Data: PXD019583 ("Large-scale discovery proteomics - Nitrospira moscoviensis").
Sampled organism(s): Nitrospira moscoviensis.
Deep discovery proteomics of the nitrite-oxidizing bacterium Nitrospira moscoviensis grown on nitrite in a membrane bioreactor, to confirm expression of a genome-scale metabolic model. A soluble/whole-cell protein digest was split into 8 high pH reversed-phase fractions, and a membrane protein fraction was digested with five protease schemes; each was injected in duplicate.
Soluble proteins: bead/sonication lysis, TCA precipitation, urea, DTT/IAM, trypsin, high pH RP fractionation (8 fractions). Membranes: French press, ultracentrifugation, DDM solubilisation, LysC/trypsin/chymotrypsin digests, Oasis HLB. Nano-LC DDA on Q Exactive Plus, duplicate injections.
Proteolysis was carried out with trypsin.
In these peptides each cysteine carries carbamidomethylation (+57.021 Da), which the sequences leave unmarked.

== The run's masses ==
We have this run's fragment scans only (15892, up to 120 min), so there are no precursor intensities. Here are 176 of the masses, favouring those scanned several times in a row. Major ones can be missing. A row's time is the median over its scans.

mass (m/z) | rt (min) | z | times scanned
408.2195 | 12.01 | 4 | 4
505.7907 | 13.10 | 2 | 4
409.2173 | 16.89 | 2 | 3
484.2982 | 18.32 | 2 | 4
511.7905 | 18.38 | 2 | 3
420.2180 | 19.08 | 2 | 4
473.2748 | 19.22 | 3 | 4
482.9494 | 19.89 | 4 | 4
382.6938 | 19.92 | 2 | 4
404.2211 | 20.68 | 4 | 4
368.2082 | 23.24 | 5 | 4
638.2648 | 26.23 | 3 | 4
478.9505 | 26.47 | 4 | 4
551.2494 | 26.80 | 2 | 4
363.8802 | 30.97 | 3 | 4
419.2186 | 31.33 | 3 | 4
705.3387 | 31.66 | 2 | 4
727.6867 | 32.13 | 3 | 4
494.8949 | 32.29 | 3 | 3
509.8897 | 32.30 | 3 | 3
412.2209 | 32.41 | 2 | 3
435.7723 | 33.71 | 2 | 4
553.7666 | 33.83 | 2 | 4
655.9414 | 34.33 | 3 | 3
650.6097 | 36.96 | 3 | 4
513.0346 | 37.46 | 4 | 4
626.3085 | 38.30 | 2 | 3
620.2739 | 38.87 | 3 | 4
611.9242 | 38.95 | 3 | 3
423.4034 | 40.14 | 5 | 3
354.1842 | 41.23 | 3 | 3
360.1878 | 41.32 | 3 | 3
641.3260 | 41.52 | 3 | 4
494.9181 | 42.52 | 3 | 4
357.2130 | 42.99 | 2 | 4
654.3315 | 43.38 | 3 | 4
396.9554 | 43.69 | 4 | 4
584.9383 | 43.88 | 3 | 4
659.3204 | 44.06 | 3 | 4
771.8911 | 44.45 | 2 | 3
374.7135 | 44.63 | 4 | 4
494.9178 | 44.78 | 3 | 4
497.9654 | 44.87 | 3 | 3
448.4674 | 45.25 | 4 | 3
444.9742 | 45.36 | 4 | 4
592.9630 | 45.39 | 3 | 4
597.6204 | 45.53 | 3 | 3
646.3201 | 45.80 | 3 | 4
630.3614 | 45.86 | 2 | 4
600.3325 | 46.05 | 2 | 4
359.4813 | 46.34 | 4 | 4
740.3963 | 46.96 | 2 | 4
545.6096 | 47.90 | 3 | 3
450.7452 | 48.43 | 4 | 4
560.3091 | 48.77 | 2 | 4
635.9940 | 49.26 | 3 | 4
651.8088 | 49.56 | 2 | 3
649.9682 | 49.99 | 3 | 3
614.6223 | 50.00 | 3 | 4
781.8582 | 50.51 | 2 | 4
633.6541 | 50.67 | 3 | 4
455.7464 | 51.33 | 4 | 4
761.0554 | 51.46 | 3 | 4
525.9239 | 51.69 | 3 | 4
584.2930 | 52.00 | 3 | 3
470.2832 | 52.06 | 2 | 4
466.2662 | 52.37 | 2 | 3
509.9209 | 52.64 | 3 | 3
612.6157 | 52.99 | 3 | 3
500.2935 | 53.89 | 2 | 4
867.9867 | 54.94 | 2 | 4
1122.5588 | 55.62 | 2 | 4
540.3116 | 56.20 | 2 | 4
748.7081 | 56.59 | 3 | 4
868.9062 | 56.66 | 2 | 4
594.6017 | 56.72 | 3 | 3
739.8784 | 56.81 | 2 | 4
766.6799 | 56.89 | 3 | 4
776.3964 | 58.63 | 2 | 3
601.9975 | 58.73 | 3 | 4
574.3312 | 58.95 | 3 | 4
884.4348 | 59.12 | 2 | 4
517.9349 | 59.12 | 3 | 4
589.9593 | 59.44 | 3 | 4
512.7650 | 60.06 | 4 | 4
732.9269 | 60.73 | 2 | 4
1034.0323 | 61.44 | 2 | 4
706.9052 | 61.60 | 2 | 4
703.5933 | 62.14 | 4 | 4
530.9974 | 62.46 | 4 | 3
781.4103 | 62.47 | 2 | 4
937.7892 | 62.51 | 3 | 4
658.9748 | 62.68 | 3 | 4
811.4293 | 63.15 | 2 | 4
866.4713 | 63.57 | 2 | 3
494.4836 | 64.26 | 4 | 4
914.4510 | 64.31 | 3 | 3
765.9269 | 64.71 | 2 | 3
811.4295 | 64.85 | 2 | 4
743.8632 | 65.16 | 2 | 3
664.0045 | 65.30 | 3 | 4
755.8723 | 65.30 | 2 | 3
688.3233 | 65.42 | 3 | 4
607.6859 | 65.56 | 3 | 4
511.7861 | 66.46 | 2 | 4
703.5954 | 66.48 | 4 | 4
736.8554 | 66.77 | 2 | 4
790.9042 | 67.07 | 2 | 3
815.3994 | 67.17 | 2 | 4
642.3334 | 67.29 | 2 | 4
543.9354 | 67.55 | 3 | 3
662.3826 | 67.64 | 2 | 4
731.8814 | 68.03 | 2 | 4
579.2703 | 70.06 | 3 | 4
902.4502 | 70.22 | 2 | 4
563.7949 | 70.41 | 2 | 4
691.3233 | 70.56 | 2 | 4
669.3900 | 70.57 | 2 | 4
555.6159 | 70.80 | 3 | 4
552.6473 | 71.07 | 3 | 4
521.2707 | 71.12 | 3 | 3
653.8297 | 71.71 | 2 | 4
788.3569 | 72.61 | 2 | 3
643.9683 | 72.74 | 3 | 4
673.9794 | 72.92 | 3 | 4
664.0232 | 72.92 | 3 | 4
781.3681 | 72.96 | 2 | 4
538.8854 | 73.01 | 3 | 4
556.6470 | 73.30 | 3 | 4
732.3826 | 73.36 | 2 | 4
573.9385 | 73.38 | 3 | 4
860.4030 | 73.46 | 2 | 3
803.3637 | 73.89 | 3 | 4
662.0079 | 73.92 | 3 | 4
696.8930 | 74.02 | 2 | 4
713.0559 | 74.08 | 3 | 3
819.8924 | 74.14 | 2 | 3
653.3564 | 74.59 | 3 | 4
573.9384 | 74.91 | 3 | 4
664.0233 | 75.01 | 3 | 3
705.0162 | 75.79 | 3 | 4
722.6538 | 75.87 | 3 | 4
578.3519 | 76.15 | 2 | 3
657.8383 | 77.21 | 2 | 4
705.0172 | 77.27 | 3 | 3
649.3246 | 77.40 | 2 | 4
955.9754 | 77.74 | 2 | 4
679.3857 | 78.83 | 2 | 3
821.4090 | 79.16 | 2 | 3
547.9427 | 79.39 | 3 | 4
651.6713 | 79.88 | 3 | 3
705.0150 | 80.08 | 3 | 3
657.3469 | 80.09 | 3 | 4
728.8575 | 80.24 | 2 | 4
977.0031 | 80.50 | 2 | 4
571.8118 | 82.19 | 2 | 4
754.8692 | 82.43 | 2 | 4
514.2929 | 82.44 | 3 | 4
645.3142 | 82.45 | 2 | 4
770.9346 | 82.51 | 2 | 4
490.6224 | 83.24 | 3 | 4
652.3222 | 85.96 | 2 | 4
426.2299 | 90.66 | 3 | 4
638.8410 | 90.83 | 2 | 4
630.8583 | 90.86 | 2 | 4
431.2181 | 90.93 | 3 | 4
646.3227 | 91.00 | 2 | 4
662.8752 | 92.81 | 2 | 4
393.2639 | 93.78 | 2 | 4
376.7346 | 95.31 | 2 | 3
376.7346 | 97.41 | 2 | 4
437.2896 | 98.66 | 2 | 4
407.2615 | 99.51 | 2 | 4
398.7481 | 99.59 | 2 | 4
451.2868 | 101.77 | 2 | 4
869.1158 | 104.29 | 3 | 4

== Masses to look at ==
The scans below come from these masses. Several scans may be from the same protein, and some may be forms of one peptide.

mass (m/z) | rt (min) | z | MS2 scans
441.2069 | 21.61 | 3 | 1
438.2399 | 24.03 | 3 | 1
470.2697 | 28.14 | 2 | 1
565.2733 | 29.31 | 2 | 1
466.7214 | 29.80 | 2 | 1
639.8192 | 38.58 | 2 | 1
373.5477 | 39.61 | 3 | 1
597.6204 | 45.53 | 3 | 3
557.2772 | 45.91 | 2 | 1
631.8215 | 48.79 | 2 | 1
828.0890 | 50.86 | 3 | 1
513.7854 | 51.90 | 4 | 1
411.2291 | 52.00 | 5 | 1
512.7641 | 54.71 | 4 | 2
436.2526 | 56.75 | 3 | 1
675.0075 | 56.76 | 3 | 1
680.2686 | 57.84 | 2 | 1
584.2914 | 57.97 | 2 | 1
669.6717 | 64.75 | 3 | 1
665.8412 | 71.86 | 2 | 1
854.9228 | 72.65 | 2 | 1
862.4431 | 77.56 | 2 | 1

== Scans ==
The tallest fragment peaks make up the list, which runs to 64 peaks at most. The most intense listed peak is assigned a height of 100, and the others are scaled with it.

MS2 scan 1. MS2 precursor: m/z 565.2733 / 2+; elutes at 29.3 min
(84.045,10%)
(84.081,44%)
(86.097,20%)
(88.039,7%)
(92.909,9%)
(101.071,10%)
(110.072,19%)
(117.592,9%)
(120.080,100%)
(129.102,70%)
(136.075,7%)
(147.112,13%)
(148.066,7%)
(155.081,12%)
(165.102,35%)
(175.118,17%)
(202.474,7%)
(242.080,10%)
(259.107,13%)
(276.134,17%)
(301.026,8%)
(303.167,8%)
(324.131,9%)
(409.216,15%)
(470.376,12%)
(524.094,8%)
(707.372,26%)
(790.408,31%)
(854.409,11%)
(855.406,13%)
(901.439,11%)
Labelled peaks:
  175.118 y_1
  409.216 y_3
  707.372 y_6
  854.409 y_7
  276.134 b_2
  259.107 b_2-NH3
  84.045 Q-NH3 immonium
  101.071 Q immonium
  120.080 F immonium
  136.075 Y immonium
Possible identities:
1. FQM(ox)AQVAYR 99%
From: Putative 3-oxoadipate enol-lactonase (NITMOv2_4059, A0A0K2GHL3)

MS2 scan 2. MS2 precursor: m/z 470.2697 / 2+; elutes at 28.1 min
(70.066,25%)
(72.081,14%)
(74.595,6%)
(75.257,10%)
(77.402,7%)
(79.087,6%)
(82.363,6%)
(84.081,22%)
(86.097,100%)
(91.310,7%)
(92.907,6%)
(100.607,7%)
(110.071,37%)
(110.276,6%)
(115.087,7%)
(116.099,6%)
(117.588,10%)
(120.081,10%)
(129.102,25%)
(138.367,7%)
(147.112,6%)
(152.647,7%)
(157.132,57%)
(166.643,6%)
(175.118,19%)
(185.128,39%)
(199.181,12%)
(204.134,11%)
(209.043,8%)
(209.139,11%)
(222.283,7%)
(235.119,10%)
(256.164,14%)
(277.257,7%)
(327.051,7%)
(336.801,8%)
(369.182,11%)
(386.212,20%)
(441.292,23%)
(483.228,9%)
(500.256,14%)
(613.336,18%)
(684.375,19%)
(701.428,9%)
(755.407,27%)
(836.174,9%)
Labelled peaks:
  175.118 y_1
  386.212 y_4
  500.256 y_5
  613.336 y_6
  684.375 y_7
  755.407 y_8
  185.128 b_2
  256.164 b_3
  369.182 y_4-NH3
  483.228 y_5-NH3
  157.132 a_2
  70.066 P immonium
  86.097 L/I immonium
Possible identities:
1. ALAALNPGGR 99%
From: O-methyltransferase, family 2:Generic methyltransferase (NITMOv2_1322, A0A0K2G9Y2)

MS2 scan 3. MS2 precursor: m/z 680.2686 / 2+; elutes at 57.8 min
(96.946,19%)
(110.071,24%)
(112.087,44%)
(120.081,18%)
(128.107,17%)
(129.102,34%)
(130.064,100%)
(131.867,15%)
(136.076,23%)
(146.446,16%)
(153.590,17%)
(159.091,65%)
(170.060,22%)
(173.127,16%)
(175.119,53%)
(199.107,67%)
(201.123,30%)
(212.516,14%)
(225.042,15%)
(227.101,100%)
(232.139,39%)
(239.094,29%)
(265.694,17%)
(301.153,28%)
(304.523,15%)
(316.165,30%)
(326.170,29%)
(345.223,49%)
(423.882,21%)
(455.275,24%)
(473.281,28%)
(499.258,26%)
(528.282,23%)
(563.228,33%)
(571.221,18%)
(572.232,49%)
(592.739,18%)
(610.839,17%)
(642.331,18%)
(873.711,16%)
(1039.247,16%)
Labelled peaks: nothing assigned
Possible identities: not identified

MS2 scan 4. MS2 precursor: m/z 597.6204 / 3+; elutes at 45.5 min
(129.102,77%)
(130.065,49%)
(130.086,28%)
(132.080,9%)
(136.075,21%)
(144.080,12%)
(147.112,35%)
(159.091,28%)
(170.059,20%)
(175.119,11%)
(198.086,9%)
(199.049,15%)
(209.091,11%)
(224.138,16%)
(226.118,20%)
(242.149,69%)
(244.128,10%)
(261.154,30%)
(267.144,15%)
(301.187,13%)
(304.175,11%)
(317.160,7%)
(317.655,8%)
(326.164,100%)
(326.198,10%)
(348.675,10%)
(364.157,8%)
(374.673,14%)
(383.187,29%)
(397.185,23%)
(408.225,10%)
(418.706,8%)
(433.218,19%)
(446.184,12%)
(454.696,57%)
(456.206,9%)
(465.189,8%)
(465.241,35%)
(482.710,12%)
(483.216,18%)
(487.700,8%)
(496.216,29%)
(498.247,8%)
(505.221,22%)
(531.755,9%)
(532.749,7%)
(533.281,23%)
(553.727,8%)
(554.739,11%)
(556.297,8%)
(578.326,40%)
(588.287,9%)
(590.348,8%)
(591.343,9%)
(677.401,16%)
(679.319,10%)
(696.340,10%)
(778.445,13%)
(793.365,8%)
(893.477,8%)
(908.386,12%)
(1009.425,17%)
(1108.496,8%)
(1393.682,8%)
Labelled peaks: nothing assigned
Possible identities: no peptide assigned

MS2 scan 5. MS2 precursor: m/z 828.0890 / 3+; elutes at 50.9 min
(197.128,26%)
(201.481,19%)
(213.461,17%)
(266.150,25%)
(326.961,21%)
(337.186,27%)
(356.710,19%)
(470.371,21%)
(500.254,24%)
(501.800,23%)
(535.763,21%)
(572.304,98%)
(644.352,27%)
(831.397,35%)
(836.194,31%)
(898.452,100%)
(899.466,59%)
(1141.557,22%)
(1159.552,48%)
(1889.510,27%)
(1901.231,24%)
Labelled peaks: nothing assigned
Possible identities: unknown

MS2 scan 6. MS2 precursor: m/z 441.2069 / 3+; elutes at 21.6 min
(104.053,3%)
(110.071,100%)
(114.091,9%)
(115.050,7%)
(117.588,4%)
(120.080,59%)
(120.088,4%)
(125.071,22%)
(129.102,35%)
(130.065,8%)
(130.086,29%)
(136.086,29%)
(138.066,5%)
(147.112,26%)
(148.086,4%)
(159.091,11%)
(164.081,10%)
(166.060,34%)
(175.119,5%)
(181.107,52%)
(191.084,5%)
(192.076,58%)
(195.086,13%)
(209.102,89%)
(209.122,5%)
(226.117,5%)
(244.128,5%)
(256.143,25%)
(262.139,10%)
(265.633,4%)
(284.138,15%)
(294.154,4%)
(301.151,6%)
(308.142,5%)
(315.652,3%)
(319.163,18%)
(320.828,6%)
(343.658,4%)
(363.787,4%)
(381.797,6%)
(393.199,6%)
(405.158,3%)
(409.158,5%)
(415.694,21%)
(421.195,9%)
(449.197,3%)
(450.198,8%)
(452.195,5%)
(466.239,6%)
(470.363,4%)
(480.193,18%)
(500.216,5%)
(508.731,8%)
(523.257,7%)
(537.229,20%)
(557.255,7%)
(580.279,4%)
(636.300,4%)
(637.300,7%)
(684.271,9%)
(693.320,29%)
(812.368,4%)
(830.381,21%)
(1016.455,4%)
Labelled peaks:
  147.112 y_1
  262.139 y_2
  319.163 y_3
  450.198 y_4
  537.229 y_5
  636.300 y_6
  693.320 y_7
  830.381 y_8
  415.694 y_8 2+
  1016.455 y_9
  508.731 y_9 2+
  557.255 y_10 2+
  209.102 b_2
  343.658 b_6 2+
  393.199 b_7 2+
  129.102 y_1-H2O
  130.086 y_1-NH3
  244.128 y_2-H2O
  301.151 y_3-H2O
  812.368 y_8-H2O
  500.216 y_9-NH3 2+
  181.107 a_2
  195.086 int(HG)
  256.143 int(PW-CO)
  284.138 int(PW)
  294.154 int(HGV)
  421.195 int(HPW)
  104.053 M immonium
  110.071 H immonium
  159.091 W immonium
Possible identities:
1. AHPWHGVSMGDK 99%
From: inorganic diphosphatase (ppa, A0A0K2GBL8)

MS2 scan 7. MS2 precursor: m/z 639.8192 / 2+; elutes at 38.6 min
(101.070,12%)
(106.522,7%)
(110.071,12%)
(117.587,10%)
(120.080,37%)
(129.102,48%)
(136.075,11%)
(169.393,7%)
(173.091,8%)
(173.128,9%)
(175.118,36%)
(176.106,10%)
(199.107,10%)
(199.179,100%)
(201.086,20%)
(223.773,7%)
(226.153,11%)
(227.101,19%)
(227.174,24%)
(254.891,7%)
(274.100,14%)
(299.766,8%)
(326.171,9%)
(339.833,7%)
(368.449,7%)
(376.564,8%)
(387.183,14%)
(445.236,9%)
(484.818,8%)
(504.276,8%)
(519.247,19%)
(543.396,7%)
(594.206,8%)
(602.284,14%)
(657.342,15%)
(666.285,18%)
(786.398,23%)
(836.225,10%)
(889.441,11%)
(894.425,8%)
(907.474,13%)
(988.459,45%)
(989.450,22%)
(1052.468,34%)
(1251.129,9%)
Labelled peaks:
  175.118 y_1
  519.247 y_4
  666.285 y_5
  1052.468 y_9
  227.174 b_2
  602.284 y_5-CH4SO
  988.459 y_9-CH4SO
  199.179 a_2
  274.100 int(SDA)
  387.183 int(LSDA)
  101.070 Q immonium
Possible identities:
1. ILSDALM(ox)SQER 90%
From: Putative Oligoendopeptidase F (NITMOv2_3603, A0A0K2GGB6)

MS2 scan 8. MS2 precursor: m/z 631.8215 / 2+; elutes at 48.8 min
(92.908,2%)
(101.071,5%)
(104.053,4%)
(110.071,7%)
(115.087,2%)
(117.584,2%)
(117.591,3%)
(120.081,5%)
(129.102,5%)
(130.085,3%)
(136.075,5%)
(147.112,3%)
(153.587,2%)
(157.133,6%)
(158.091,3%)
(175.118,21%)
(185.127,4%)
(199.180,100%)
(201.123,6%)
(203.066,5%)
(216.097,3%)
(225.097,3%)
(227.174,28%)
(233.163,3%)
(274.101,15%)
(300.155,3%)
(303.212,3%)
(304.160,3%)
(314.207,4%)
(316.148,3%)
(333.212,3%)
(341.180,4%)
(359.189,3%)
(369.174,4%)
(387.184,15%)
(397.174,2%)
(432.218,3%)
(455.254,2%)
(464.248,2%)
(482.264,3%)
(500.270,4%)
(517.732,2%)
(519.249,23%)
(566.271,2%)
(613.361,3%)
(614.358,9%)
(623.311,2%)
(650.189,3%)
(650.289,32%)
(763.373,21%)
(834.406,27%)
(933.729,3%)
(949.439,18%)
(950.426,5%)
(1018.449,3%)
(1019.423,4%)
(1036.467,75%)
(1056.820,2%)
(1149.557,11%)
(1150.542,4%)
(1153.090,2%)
Relative to scan 7, this peptide measures about 16.00 Da lighter. The peaks in common include scan 7's b_2, y_1 and y_4. Shifted by that mass: scan 7's y_5 to 650.289, y_9 to 1036.467.
Labelled peaks:
  175.118 y_1
  304.160 y_2
  432.218 y_3
  519.249 y_4
  650.289 y_5
  763.373 y_6
  834.406 y_7
  949.439 y_8
  1036.467 y_9
  1149.557 y_10
  227.174 b_2
  314.207 b_3
  500.270 b_5
  158.091 y_1-NH3
  1018.449 y_9-H2O
  566.271 y_10-H2O 2+
  482.264 b_5-H2O
  199.180 a_2
  623.311 parent-NH3 2+
  157.133 int(AL-CO)
  185.127 int(AL)
  201.123 int(LS)
  203.066 int(SD)
  216.097 int(SQ)
  274.101 int(SDA)
  300.155 int(DAL)
  316.148 int(LSD)
  387.184 int(LSDA)
  101.071 Q immonium
  104.053 M immonium
Possible identities:
1. ILSDALMSQER 99%
From: Putative Oligoendopeptidase F (NITMOv2_3603, A0A0K2GGB6)

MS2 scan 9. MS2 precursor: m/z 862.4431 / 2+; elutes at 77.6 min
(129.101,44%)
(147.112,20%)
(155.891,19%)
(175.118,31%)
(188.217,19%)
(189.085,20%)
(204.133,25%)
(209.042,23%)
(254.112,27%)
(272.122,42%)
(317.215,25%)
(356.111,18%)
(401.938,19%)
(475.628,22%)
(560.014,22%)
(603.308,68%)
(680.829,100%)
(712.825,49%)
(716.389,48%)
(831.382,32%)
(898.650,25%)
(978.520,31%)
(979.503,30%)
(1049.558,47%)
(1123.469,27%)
Labelled peaks:
  147.112 y_1
  204.133 y_2
  317.215 y_3
  603.308 y_6
  716.389 y_7
  978.520 y_9
  1049.558 y_10
  189.085 b_2
  129.101 y_1-H2O
  272.122 b_3-H2O
Possible identities:
1. STTASNLAYVLGNDLGK 99%
From: non-specific protein-tyrosine kinase (NITMOv2_3413, A0A0K2GFR4)

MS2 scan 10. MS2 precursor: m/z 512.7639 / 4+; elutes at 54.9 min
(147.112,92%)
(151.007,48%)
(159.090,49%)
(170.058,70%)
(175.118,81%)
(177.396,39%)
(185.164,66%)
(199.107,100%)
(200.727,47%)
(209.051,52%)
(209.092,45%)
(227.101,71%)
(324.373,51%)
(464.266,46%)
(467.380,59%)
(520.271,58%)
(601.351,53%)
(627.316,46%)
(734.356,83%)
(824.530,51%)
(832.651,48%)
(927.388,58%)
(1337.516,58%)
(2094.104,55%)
Labelled peaks: nothing assigned
Possible identities: no reliable match

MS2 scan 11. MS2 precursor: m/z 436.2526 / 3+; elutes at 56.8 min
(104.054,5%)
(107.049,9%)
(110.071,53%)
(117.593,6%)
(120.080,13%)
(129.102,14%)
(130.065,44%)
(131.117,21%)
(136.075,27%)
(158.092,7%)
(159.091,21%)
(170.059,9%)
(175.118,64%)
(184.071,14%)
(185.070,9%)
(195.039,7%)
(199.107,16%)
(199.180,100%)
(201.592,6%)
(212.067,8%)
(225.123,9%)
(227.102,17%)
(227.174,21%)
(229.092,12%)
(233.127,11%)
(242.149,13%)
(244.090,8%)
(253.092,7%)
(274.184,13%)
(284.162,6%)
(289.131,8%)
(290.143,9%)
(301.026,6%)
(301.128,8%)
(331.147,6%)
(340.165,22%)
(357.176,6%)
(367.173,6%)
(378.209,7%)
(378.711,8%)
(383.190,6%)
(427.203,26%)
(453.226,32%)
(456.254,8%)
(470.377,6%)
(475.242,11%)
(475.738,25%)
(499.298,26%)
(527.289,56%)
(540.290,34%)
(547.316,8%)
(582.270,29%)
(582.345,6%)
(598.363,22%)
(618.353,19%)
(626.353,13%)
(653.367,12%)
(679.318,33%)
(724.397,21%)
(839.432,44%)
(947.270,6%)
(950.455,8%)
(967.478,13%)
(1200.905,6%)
Labelled peaks:
  175.118 y_1
  290.143 y_2
  427.203 y_3
  540.290 y_4
  653.367 y_5
  724.397 y_6
  839.432 y_7
  967.478 y_8
  227.174 b_2
  158.092 y_1-NH3
  950.455 y_8-NH3
  475.242 y_8-H2O 2+
  475.738 y_8-NH3 2+
  199.180 a_2
  357.176 int(IQD)
  110.071 H immonium
Possible identities:
1. LIIQDALLHDR 99%
From: O-methyltransferase, family 2:Generic methyltransferase (NITMOv2_1322, A0A0K2G9Y2)
Likely interfering peptide: DRLAAVPEFMR/3 at m/z 435.56, with y_3 453.226, b_4 456.254, b_5 527.289, y_4 582.270, y_5 679.318

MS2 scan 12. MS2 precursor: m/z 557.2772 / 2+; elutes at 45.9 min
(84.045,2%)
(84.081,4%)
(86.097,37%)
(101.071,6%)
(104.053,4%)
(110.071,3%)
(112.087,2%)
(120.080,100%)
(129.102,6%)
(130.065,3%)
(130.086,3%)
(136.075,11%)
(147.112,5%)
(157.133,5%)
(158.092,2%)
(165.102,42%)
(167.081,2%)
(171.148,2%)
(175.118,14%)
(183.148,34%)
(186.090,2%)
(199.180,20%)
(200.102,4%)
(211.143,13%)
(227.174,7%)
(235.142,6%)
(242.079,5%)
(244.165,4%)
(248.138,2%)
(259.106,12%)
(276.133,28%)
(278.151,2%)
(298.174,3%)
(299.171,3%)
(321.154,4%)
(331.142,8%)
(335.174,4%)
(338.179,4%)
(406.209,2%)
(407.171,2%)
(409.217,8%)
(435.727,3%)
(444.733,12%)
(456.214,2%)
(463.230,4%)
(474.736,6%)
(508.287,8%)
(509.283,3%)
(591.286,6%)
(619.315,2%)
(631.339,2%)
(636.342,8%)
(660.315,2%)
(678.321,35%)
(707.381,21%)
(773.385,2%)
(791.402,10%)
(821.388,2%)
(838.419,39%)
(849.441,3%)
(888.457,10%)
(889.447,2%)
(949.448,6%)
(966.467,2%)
Compared with scan 1, the neutral mass is about 15.99 Da lighter. The peaks in common include that scan's b_2, y_1, y_3 and y_6. Shifted by that mass: that scan's y_7 to 838.419.
Labelled peaks:
  175.118 y_1
  338.179 y_2
  409.217 y_3
  508.287 y_4
  636.342 y_5
  707.381 y_6
  838.419 y_7
  966.467 y_8
  276.133 b_2
  407.171 b_3
  158.092 y_1-NH3
  321.154 y_2-NH3
  619.315 y_5-NH3
  821.388 y_7-NH3
  949.448 y_8-NH3
  259.106 b_2-NH3
  248.138 a_2
  200.102 int(AQ)
  299.171 int(AQV)
  331.142 int(QMA)
  84.045 Q-NH3 immonium
  101.071 Q immonium
  104.053 M immonium
  112.087 R-NH3 immonium
  120.080 F immonium
  136.075 Y immonium
Possible identities:
1. FQMAQVAYR 99%
From: Putative 3-oxoadipate enol-lactonase (NITMOv2_4059, A0A0K2GHL3)
Likely interfering peptide: LLPLSGAGAGMK/2 at m/z 557.82, with y_1 147.112, b_2 227.174, y_2 278.151, y_3 335.174, y_4 406.209, y_5 463.230, y_7 591.286, y_8 678.321, y_9 791.402, y_10 888.457

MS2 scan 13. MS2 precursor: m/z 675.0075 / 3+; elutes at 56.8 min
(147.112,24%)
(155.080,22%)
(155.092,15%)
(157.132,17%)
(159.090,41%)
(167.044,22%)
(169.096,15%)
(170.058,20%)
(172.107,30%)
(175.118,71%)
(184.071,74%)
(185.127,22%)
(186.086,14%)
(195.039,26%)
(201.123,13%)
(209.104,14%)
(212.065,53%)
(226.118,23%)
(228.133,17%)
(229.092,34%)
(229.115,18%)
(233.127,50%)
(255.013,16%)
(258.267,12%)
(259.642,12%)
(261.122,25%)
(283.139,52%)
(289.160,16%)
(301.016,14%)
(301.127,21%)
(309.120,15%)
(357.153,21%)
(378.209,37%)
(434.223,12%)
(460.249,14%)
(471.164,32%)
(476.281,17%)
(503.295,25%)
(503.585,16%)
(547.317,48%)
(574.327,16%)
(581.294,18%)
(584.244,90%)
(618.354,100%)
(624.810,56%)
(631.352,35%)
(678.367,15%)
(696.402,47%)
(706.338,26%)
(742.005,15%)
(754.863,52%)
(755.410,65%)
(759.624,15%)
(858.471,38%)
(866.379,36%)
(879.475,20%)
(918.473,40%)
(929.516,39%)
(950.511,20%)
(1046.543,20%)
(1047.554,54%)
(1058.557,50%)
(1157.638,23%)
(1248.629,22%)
Labelled peaks:
  175.118 y_1
  289.160 y_2
  503.295 y_4
  631.352 y_5
  858.471 y_7
  929.516 y_8
  1058.557 y_9
  1157.638 y_10
  471.164 b_4
  584.244 b_5
  866.379 b_8
  283.139 int(PGQ)
Possible identities:
1. HM(ox)GELPGQVEANLQTLNR 90%
From: non-specific protein-tyrosine kinase (NITMOv2_3413, A0A0K2GFR4)

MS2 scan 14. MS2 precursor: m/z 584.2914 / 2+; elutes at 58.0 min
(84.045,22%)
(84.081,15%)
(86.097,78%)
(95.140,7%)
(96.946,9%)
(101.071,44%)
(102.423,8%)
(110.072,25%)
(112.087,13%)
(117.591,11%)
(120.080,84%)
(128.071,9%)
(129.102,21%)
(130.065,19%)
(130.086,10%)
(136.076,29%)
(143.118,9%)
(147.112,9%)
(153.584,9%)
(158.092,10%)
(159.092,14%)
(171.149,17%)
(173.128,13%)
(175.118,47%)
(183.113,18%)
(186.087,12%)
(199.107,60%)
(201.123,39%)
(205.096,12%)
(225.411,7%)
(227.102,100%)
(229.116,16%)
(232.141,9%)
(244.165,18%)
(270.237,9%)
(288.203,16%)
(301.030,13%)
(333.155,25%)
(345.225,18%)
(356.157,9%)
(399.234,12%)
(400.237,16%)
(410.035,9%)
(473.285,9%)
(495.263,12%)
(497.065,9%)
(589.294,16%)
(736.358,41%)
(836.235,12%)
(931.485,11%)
Labelled peaks:
  175.118 y_1
  288.203 y_2
  589.294 y_5
  736.358 y_6
  205.096 b_2
  333.155 b_3
  158.092 y_1-NH3
  399.234 y_3-H2O
  84.045 E-H2O immonium
  86.097 L/I immonium
  101.071 Q immonium
  112.087 R-NH3 immonium
  120.080 F immonium
Possible identities:
1. FGQVFGDELR 99%
From: Endolytic murein transglycosylase (mltG, A0A0K2GD72)

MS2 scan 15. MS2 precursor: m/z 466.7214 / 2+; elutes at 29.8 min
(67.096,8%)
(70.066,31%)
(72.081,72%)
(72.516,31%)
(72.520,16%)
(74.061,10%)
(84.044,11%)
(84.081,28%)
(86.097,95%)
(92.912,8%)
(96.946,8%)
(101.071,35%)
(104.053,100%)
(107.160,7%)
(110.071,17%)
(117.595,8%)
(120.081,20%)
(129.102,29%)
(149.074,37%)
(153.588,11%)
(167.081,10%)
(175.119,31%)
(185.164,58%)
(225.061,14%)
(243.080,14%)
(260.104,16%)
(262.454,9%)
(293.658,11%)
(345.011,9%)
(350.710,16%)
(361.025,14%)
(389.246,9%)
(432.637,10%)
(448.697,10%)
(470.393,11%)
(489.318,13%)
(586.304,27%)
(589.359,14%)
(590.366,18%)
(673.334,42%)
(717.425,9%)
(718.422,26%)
Labelled peaks:
  175.119 y_1
  586.304 y_5
  293.658 y_5 2+
  673.334 y_6
  260.104 b_2
  243.080 b_2-NH3
  70.066 P immonium
  84.044 Q-NH3 immonium
  101.071 Q immonium
  104.053 M immonium
Possible identities:
1. MQSPAGWR 90%
From: Cupin (NITMOv2_4099, A0A0K2GHS6)

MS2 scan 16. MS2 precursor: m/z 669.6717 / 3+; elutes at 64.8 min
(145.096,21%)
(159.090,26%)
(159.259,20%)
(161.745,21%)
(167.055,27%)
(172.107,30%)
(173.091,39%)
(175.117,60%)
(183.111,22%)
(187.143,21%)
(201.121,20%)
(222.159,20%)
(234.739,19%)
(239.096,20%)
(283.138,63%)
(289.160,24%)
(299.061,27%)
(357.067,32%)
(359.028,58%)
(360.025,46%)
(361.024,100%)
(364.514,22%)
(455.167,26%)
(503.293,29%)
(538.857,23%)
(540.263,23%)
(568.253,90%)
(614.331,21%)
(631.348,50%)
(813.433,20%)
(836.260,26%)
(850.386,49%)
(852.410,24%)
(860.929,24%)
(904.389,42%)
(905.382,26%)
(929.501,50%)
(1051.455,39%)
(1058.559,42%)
Against scan 13, the neutral mass is about 16.01 Da lighter. Shared peaks include that scan's y_1, y_2, y_4, y_5, y_8 and y_9. Moved by the same mass: scan 13's b_4 to 455.167, b_8 to 850.386.
Labelled peaks:
  175.117 y_1
  289.160 y_2
  503.293 y_4
  631.348 y_5
  929.501 y_8
  1058.559 y_9
  455.167 b_4
  568.253 b_5
  850.386 b_8
  614.331 y_5-NH3
  283.138 int(PGQ)
Possible identities:
1. HMGELPGQVEANLQTLNR 99%
From: non-specific protein-tyrosine kinase (NITMOv2_3413, A0A0K2GFR4)

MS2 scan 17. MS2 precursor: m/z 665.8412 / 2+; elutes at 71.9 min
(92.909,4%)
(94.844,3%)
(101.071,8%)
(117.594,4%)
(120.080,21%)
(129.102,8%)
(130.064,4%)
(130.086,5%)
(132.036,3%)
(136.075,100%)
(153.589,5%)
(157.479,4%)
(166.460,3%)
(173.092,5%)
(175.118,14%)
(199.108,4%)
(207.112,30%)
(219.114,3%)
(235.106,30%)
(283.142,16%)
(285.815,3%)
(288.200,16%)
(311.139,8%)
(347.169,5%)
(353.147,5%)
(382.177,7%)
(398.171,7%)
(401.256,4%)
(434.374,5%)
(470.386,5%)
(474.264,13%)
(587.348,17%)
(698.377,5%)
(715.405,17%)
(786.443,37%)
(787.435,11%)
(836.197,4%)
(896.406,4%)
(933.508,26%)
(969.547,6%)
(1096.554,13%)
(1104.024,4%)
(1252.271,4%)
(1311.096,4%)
Labelled peaks:
  175.118 y_1
  288.200 y_2
  474.264 y_4
  587.348 y_5
  715.405 y_6
  786.443 y_7
  933.508 y_8
  235.106 b_2
  398.171 b_3
  698.377 y_6-NH3
  207.112 a_2
  283.142 int(YF-CO)
  311.139 int(YF)
  347.169 int(FAQ)
  382.177 int(AYF)
  101.071 Q immonium
  120.080 F immonium
  136.075 Y immonium
Possible identities:
1. YAYFAQIGELR 99%
From: Putative Pytoene desaturase (NITMOv2_1425, A0A0K2GB88)

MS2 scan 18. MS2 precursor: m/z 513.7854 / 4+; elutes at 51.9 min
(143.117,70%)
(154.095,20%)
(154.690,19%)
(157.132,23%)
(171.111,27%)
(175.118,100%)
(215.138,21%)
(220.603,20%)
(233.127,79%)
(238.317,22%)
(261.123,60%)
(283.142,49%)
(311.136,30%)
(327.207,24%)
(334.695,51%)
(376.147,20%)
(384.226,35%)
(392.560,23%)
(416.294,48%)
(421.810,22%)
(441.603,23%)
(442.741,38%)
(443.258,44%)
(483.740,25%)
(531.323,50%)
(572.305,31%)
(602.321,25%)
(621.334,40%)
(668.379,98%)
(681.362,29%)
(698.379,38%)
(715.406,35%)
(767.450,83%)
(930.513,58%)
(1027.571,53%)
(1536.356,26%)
Labelled peaks:
  175.118 y_1
  416.294 y_3
  531.323 y_4
  668.379 y_5
  334.695 y_5 2+
  767.450 y_6
  384.226 y_6 2+
  930.513 y_7
  1027.571 y_8
  621.334 y_10 2+
  443.258 b_4
  698.379 b_7
  681.362 b_7-NH3
  143.117 int(GI-CO)
  171.111 int(GI)
  233.127 int(PY-CO)
  261.123 int(PY)
  376.147 int(DPY)
Possible identities:
1. SNKLPTGIVDPYVHDLKR 99%
From: non-specific protein-tyrosine kinase (NITMOv2_3413, A0A0K2GFR4)

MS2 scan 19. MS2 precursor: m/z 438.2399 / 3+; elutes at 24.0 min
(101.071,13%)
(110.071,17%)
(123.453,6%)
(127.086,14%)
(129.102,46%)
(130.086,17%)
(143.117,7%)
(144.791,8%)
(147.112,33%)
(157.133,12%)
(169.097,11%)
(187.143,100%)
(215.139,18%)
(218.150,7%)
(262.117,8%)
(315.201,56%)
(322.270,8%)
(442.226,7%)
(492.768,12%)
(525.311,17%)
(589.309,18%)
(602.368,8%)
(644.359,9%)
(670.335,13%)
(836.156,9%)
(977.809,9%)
Labelled peaks:
  147.112 y_1
  218.150 y_2
  315.201 y_3
  644.359 y_6
  492.768 y_9 2+
  215.139 b_2
  129.102 y_1-H2O
  130.086 y_1-NH3
  187.143 a_2
  169.097 int(PA)
  442.226 int(PDKT)
  670.335 int(PDKTID)
Possible identities:
1. TLNPDKTIDPAK 99%
From: Putative ferredoxin-like protein YfhL (yfhL, A0A0K2GJ12)

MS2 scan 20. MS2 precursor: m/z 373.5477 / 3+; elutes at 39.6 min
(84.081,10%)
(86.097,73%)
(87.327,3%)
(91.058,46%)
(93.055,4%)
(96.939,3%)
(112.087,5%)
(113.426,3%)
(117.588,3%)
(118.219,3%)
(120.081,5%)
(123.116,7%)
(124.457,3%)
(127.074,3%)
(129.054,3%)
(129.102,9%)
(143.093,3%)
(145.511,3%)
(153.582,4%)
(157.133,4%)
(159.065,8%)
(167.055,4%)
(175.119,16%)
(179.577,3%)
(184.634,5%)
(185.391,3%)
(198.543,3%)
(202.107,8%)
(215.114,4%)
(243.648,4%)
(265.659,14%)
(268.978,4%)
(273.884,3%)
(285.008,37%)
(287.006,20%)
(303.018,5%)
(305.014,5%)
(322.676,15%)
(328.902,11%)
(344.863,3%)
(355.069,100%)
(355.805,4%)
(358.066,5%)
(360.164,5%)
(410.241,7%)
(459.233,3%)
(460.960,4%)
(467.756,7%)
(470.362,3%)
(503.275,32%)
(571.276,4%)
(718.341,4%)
Labelled peaks:
  175.119 y_1
  410.241 y_6 2+
  467.756 y_7 2+
  503.275 y_8 2+
  157.133 a_2
  86.097 L/I immonium
  112.087 R-NH3 immonium
  120.081 F immonium
Possible identities:
1. IADRVEFLR 95%
From: Endolytic murein transglycosylase (mltG, A0A0K2GD72)

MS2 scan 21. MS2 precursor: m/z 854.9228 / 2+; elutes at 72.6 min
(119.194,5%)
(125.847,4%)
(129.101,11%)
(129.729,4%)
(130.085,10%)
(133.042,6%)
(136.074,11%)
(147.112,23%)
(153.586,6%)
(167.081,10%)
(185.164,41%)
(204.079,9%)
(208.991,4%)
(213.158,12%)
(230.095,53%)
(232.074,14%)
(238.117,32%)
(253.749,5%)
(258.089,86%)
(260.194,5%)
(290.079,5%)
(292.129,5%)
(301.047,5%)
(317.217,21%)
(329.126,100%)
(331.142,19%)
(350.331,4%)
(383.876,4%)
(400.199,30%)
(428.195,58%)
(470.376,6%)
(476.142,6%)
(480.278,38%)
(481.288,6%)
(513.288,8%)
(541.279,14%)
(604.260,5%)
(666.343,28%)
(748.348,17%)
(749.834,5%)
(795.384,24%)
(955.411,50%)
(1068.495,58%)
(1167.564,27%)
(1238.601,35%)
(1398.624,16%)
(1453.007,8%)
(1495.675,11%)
Labelled peaks: nothing assigned
Possible identities: unidentified
Seems to contain ions of: VLPCAVLCEGEYGLK/2 at m/z 854.42, with y_1 147.112, b_2 213.158, y_2 260.194, y_3 317.217, b_5 541.279, y_6 666.343, y_7 795.384, y_10 1167.564, y_11 1238.601

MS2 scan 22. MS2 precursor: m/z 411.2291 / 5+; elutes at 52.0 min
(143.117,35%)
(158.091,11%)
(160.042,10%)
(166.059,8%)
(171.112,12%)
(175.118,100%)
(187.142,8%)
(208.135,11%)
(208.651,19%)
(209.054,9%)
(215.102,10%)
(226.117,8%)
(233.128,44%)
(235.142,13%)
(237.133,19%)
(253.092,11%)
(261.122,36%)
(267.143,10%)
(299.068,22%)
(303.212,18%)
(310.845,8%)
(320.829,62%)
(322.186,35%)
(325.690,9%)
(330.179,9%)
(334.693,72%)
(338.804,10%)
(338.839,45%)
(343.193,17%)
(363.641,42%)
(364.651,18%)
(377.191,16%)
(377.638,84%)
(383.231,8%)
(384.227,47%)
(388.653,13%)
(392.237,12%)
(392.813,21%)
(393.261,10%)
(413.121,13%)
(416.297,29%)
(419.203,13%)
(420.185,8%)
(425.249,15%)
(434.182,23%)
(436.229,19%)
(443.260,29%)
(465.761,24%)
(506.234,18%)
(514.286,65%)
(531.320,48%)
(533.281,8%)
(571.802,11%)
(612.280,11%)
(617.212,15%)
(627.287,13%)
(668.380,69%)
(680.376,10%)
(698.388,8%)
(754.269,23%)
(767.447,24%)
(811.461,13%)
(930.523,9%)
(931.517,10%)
Same neutral mass as scan 18, in a different charge state and at about the same time. The peaks in common include that scan's y_1, y_3, y_4, y_5, y_5 2+, y_6, y_6 2+ and y_7.
Labelled peaks:
  175.118 y_1
  303.212 y_2
  416.297 y_3
  208.651 y_3 2+
  531.320 y_4
  668.380 y_5
  334.693 y_5 2+
  767.447 y_6
  384.227 y_6 2+
  930.523 y_7
  465.761 y_7 2+
  310.845 y_7 3+
  514.286 y_8 2+
  343.193 y_8 3+
  571.802 y_9 2+
  330.179 b_3
  443.260 b_4
  698.388 b_7
  811.461 b_8
  158.091 y_1-NH3
  325.690 y_5-H2O 2+
  425.249 b_4-H2O
  680.376 b_7-H2O
  143.117 int(GI-CO)
  171.112 int(GI)
  215.102 int(VD)
  233.128 int(PY-CO)
  237.133 int(VH)
  253.092 int(HD)
  261.122 int(PY)
Possible identities:
1. SNKLPTGIVDPYVHDLKR 99%
From: non-specific protein-tyrosine kinase (NITMOv2_3413, A0A0K2GFR4)
Likely interfering peptide: HCDFGHIIEPNFR/4 at m/z 411.19, with y_2 322.186, b_3 413.121, y_3 436.229, y_4 533.281, b_5 617.212, b_6 754.269

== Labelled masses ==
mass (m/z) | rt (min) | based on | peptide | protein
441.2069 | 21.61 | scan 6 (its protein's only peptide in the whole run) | AHPWHGVSMGDK | ppa (rests on one peptide)
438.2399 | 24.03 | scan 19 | TLNPDKTIDPAK | yfhL
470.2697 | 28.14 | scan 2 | ALAALNPGGR | O-methyltransferase, family 2:Generic methyltransferase (A0A0K2G9Y2)
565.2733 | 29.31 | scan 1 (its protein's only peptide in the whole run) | FQM(ox)AQVAYR | Putative 3-oxoadipate enol-lactonase (A0A0K2GHL3) (rests on one peptide)
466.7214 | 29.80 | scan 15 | MQSPAGWR | Cupin (A0A0K2GHS6)
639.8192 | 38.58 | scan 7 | ILSDALM(ox)SQER | Putative Oligoendopeptidase F (A0A0K2GGB6)
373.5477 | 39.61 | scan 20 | IADRVEFLR | mltG
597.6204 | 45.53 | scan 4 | unknown | -
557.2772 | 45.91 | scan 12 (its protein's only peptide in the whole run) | FQMAQVAYR | Putative 3-oxoadipate enol-lactonase (A0A0K2GHL3) (rests on one peptide)
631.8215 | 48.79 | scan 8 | ILSDALMSQER | Putative Oligoendopeptidase F (A0A0K2GGB6)
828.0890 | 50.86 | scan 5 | unknown | -
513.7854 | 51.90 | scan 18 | SNKLPTGIVDPYVHDLKR | non-specific protein-tyrosine kinase (A0A0K2GFR4)
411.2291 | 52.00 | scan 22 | SNKLPTGIVDPYVHDLKR | non-specific protein-tyrosine kinase (A0A0K2GFR4)
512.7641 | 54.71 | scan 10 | unknown | -
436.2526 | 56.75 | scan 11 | LIIQDALLHDR | O-methyltransferase, family 2:Generic methyltransferase (A0A0K2G9Y2)
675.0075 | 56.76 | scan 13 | HM(ox)GELPGQVEANLQTLNR | non-specific protein-tyrosine kinase (A0A0K2GFR4)
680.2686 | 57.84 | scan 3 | unknown | -
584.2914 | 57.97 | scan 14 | FGQVFGDELR | mltG
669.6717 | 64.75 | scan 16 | HMGELPGQVEANLQTLNR | non-specific protein-tyrosine kinase (A0A0K2GFR4)
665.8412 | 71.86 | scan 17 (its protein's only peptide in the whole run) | YAYFAQIGELR | Putative Pytoene desaturase (A0A0K2GB88) (rests on one peptide)
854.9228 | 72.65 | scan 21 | unknown | -
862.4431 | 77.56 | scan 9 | STTASNLAYVLGNDLGK | non-specific protein-tyrosine kinase (A0A0K2GFR4)

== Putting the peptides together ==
- Scans 2 and 11: 2 peptides of O-methyltransferase, family 2:Generic methyltransferase (NITMOv2_1322, A0A0K2G9Y2). These scans cover residues 251-271 of its 355 residues.
- Scans 9, 13, 16, 18 and 22: 3 peptides of non-specific protein-tyrosine kinase (NITMOv2_3413, A0A0K2GFR4). These scans cover residues 200-217, 349-366 and 625-641 of its 802 residues.
- Scans 14 and 20: 2 peptides of Endolytic murein transglycosylase (mltG, A0A0K2GD72). These scans cover residues 134-142 and 188-197 of its 360 residues.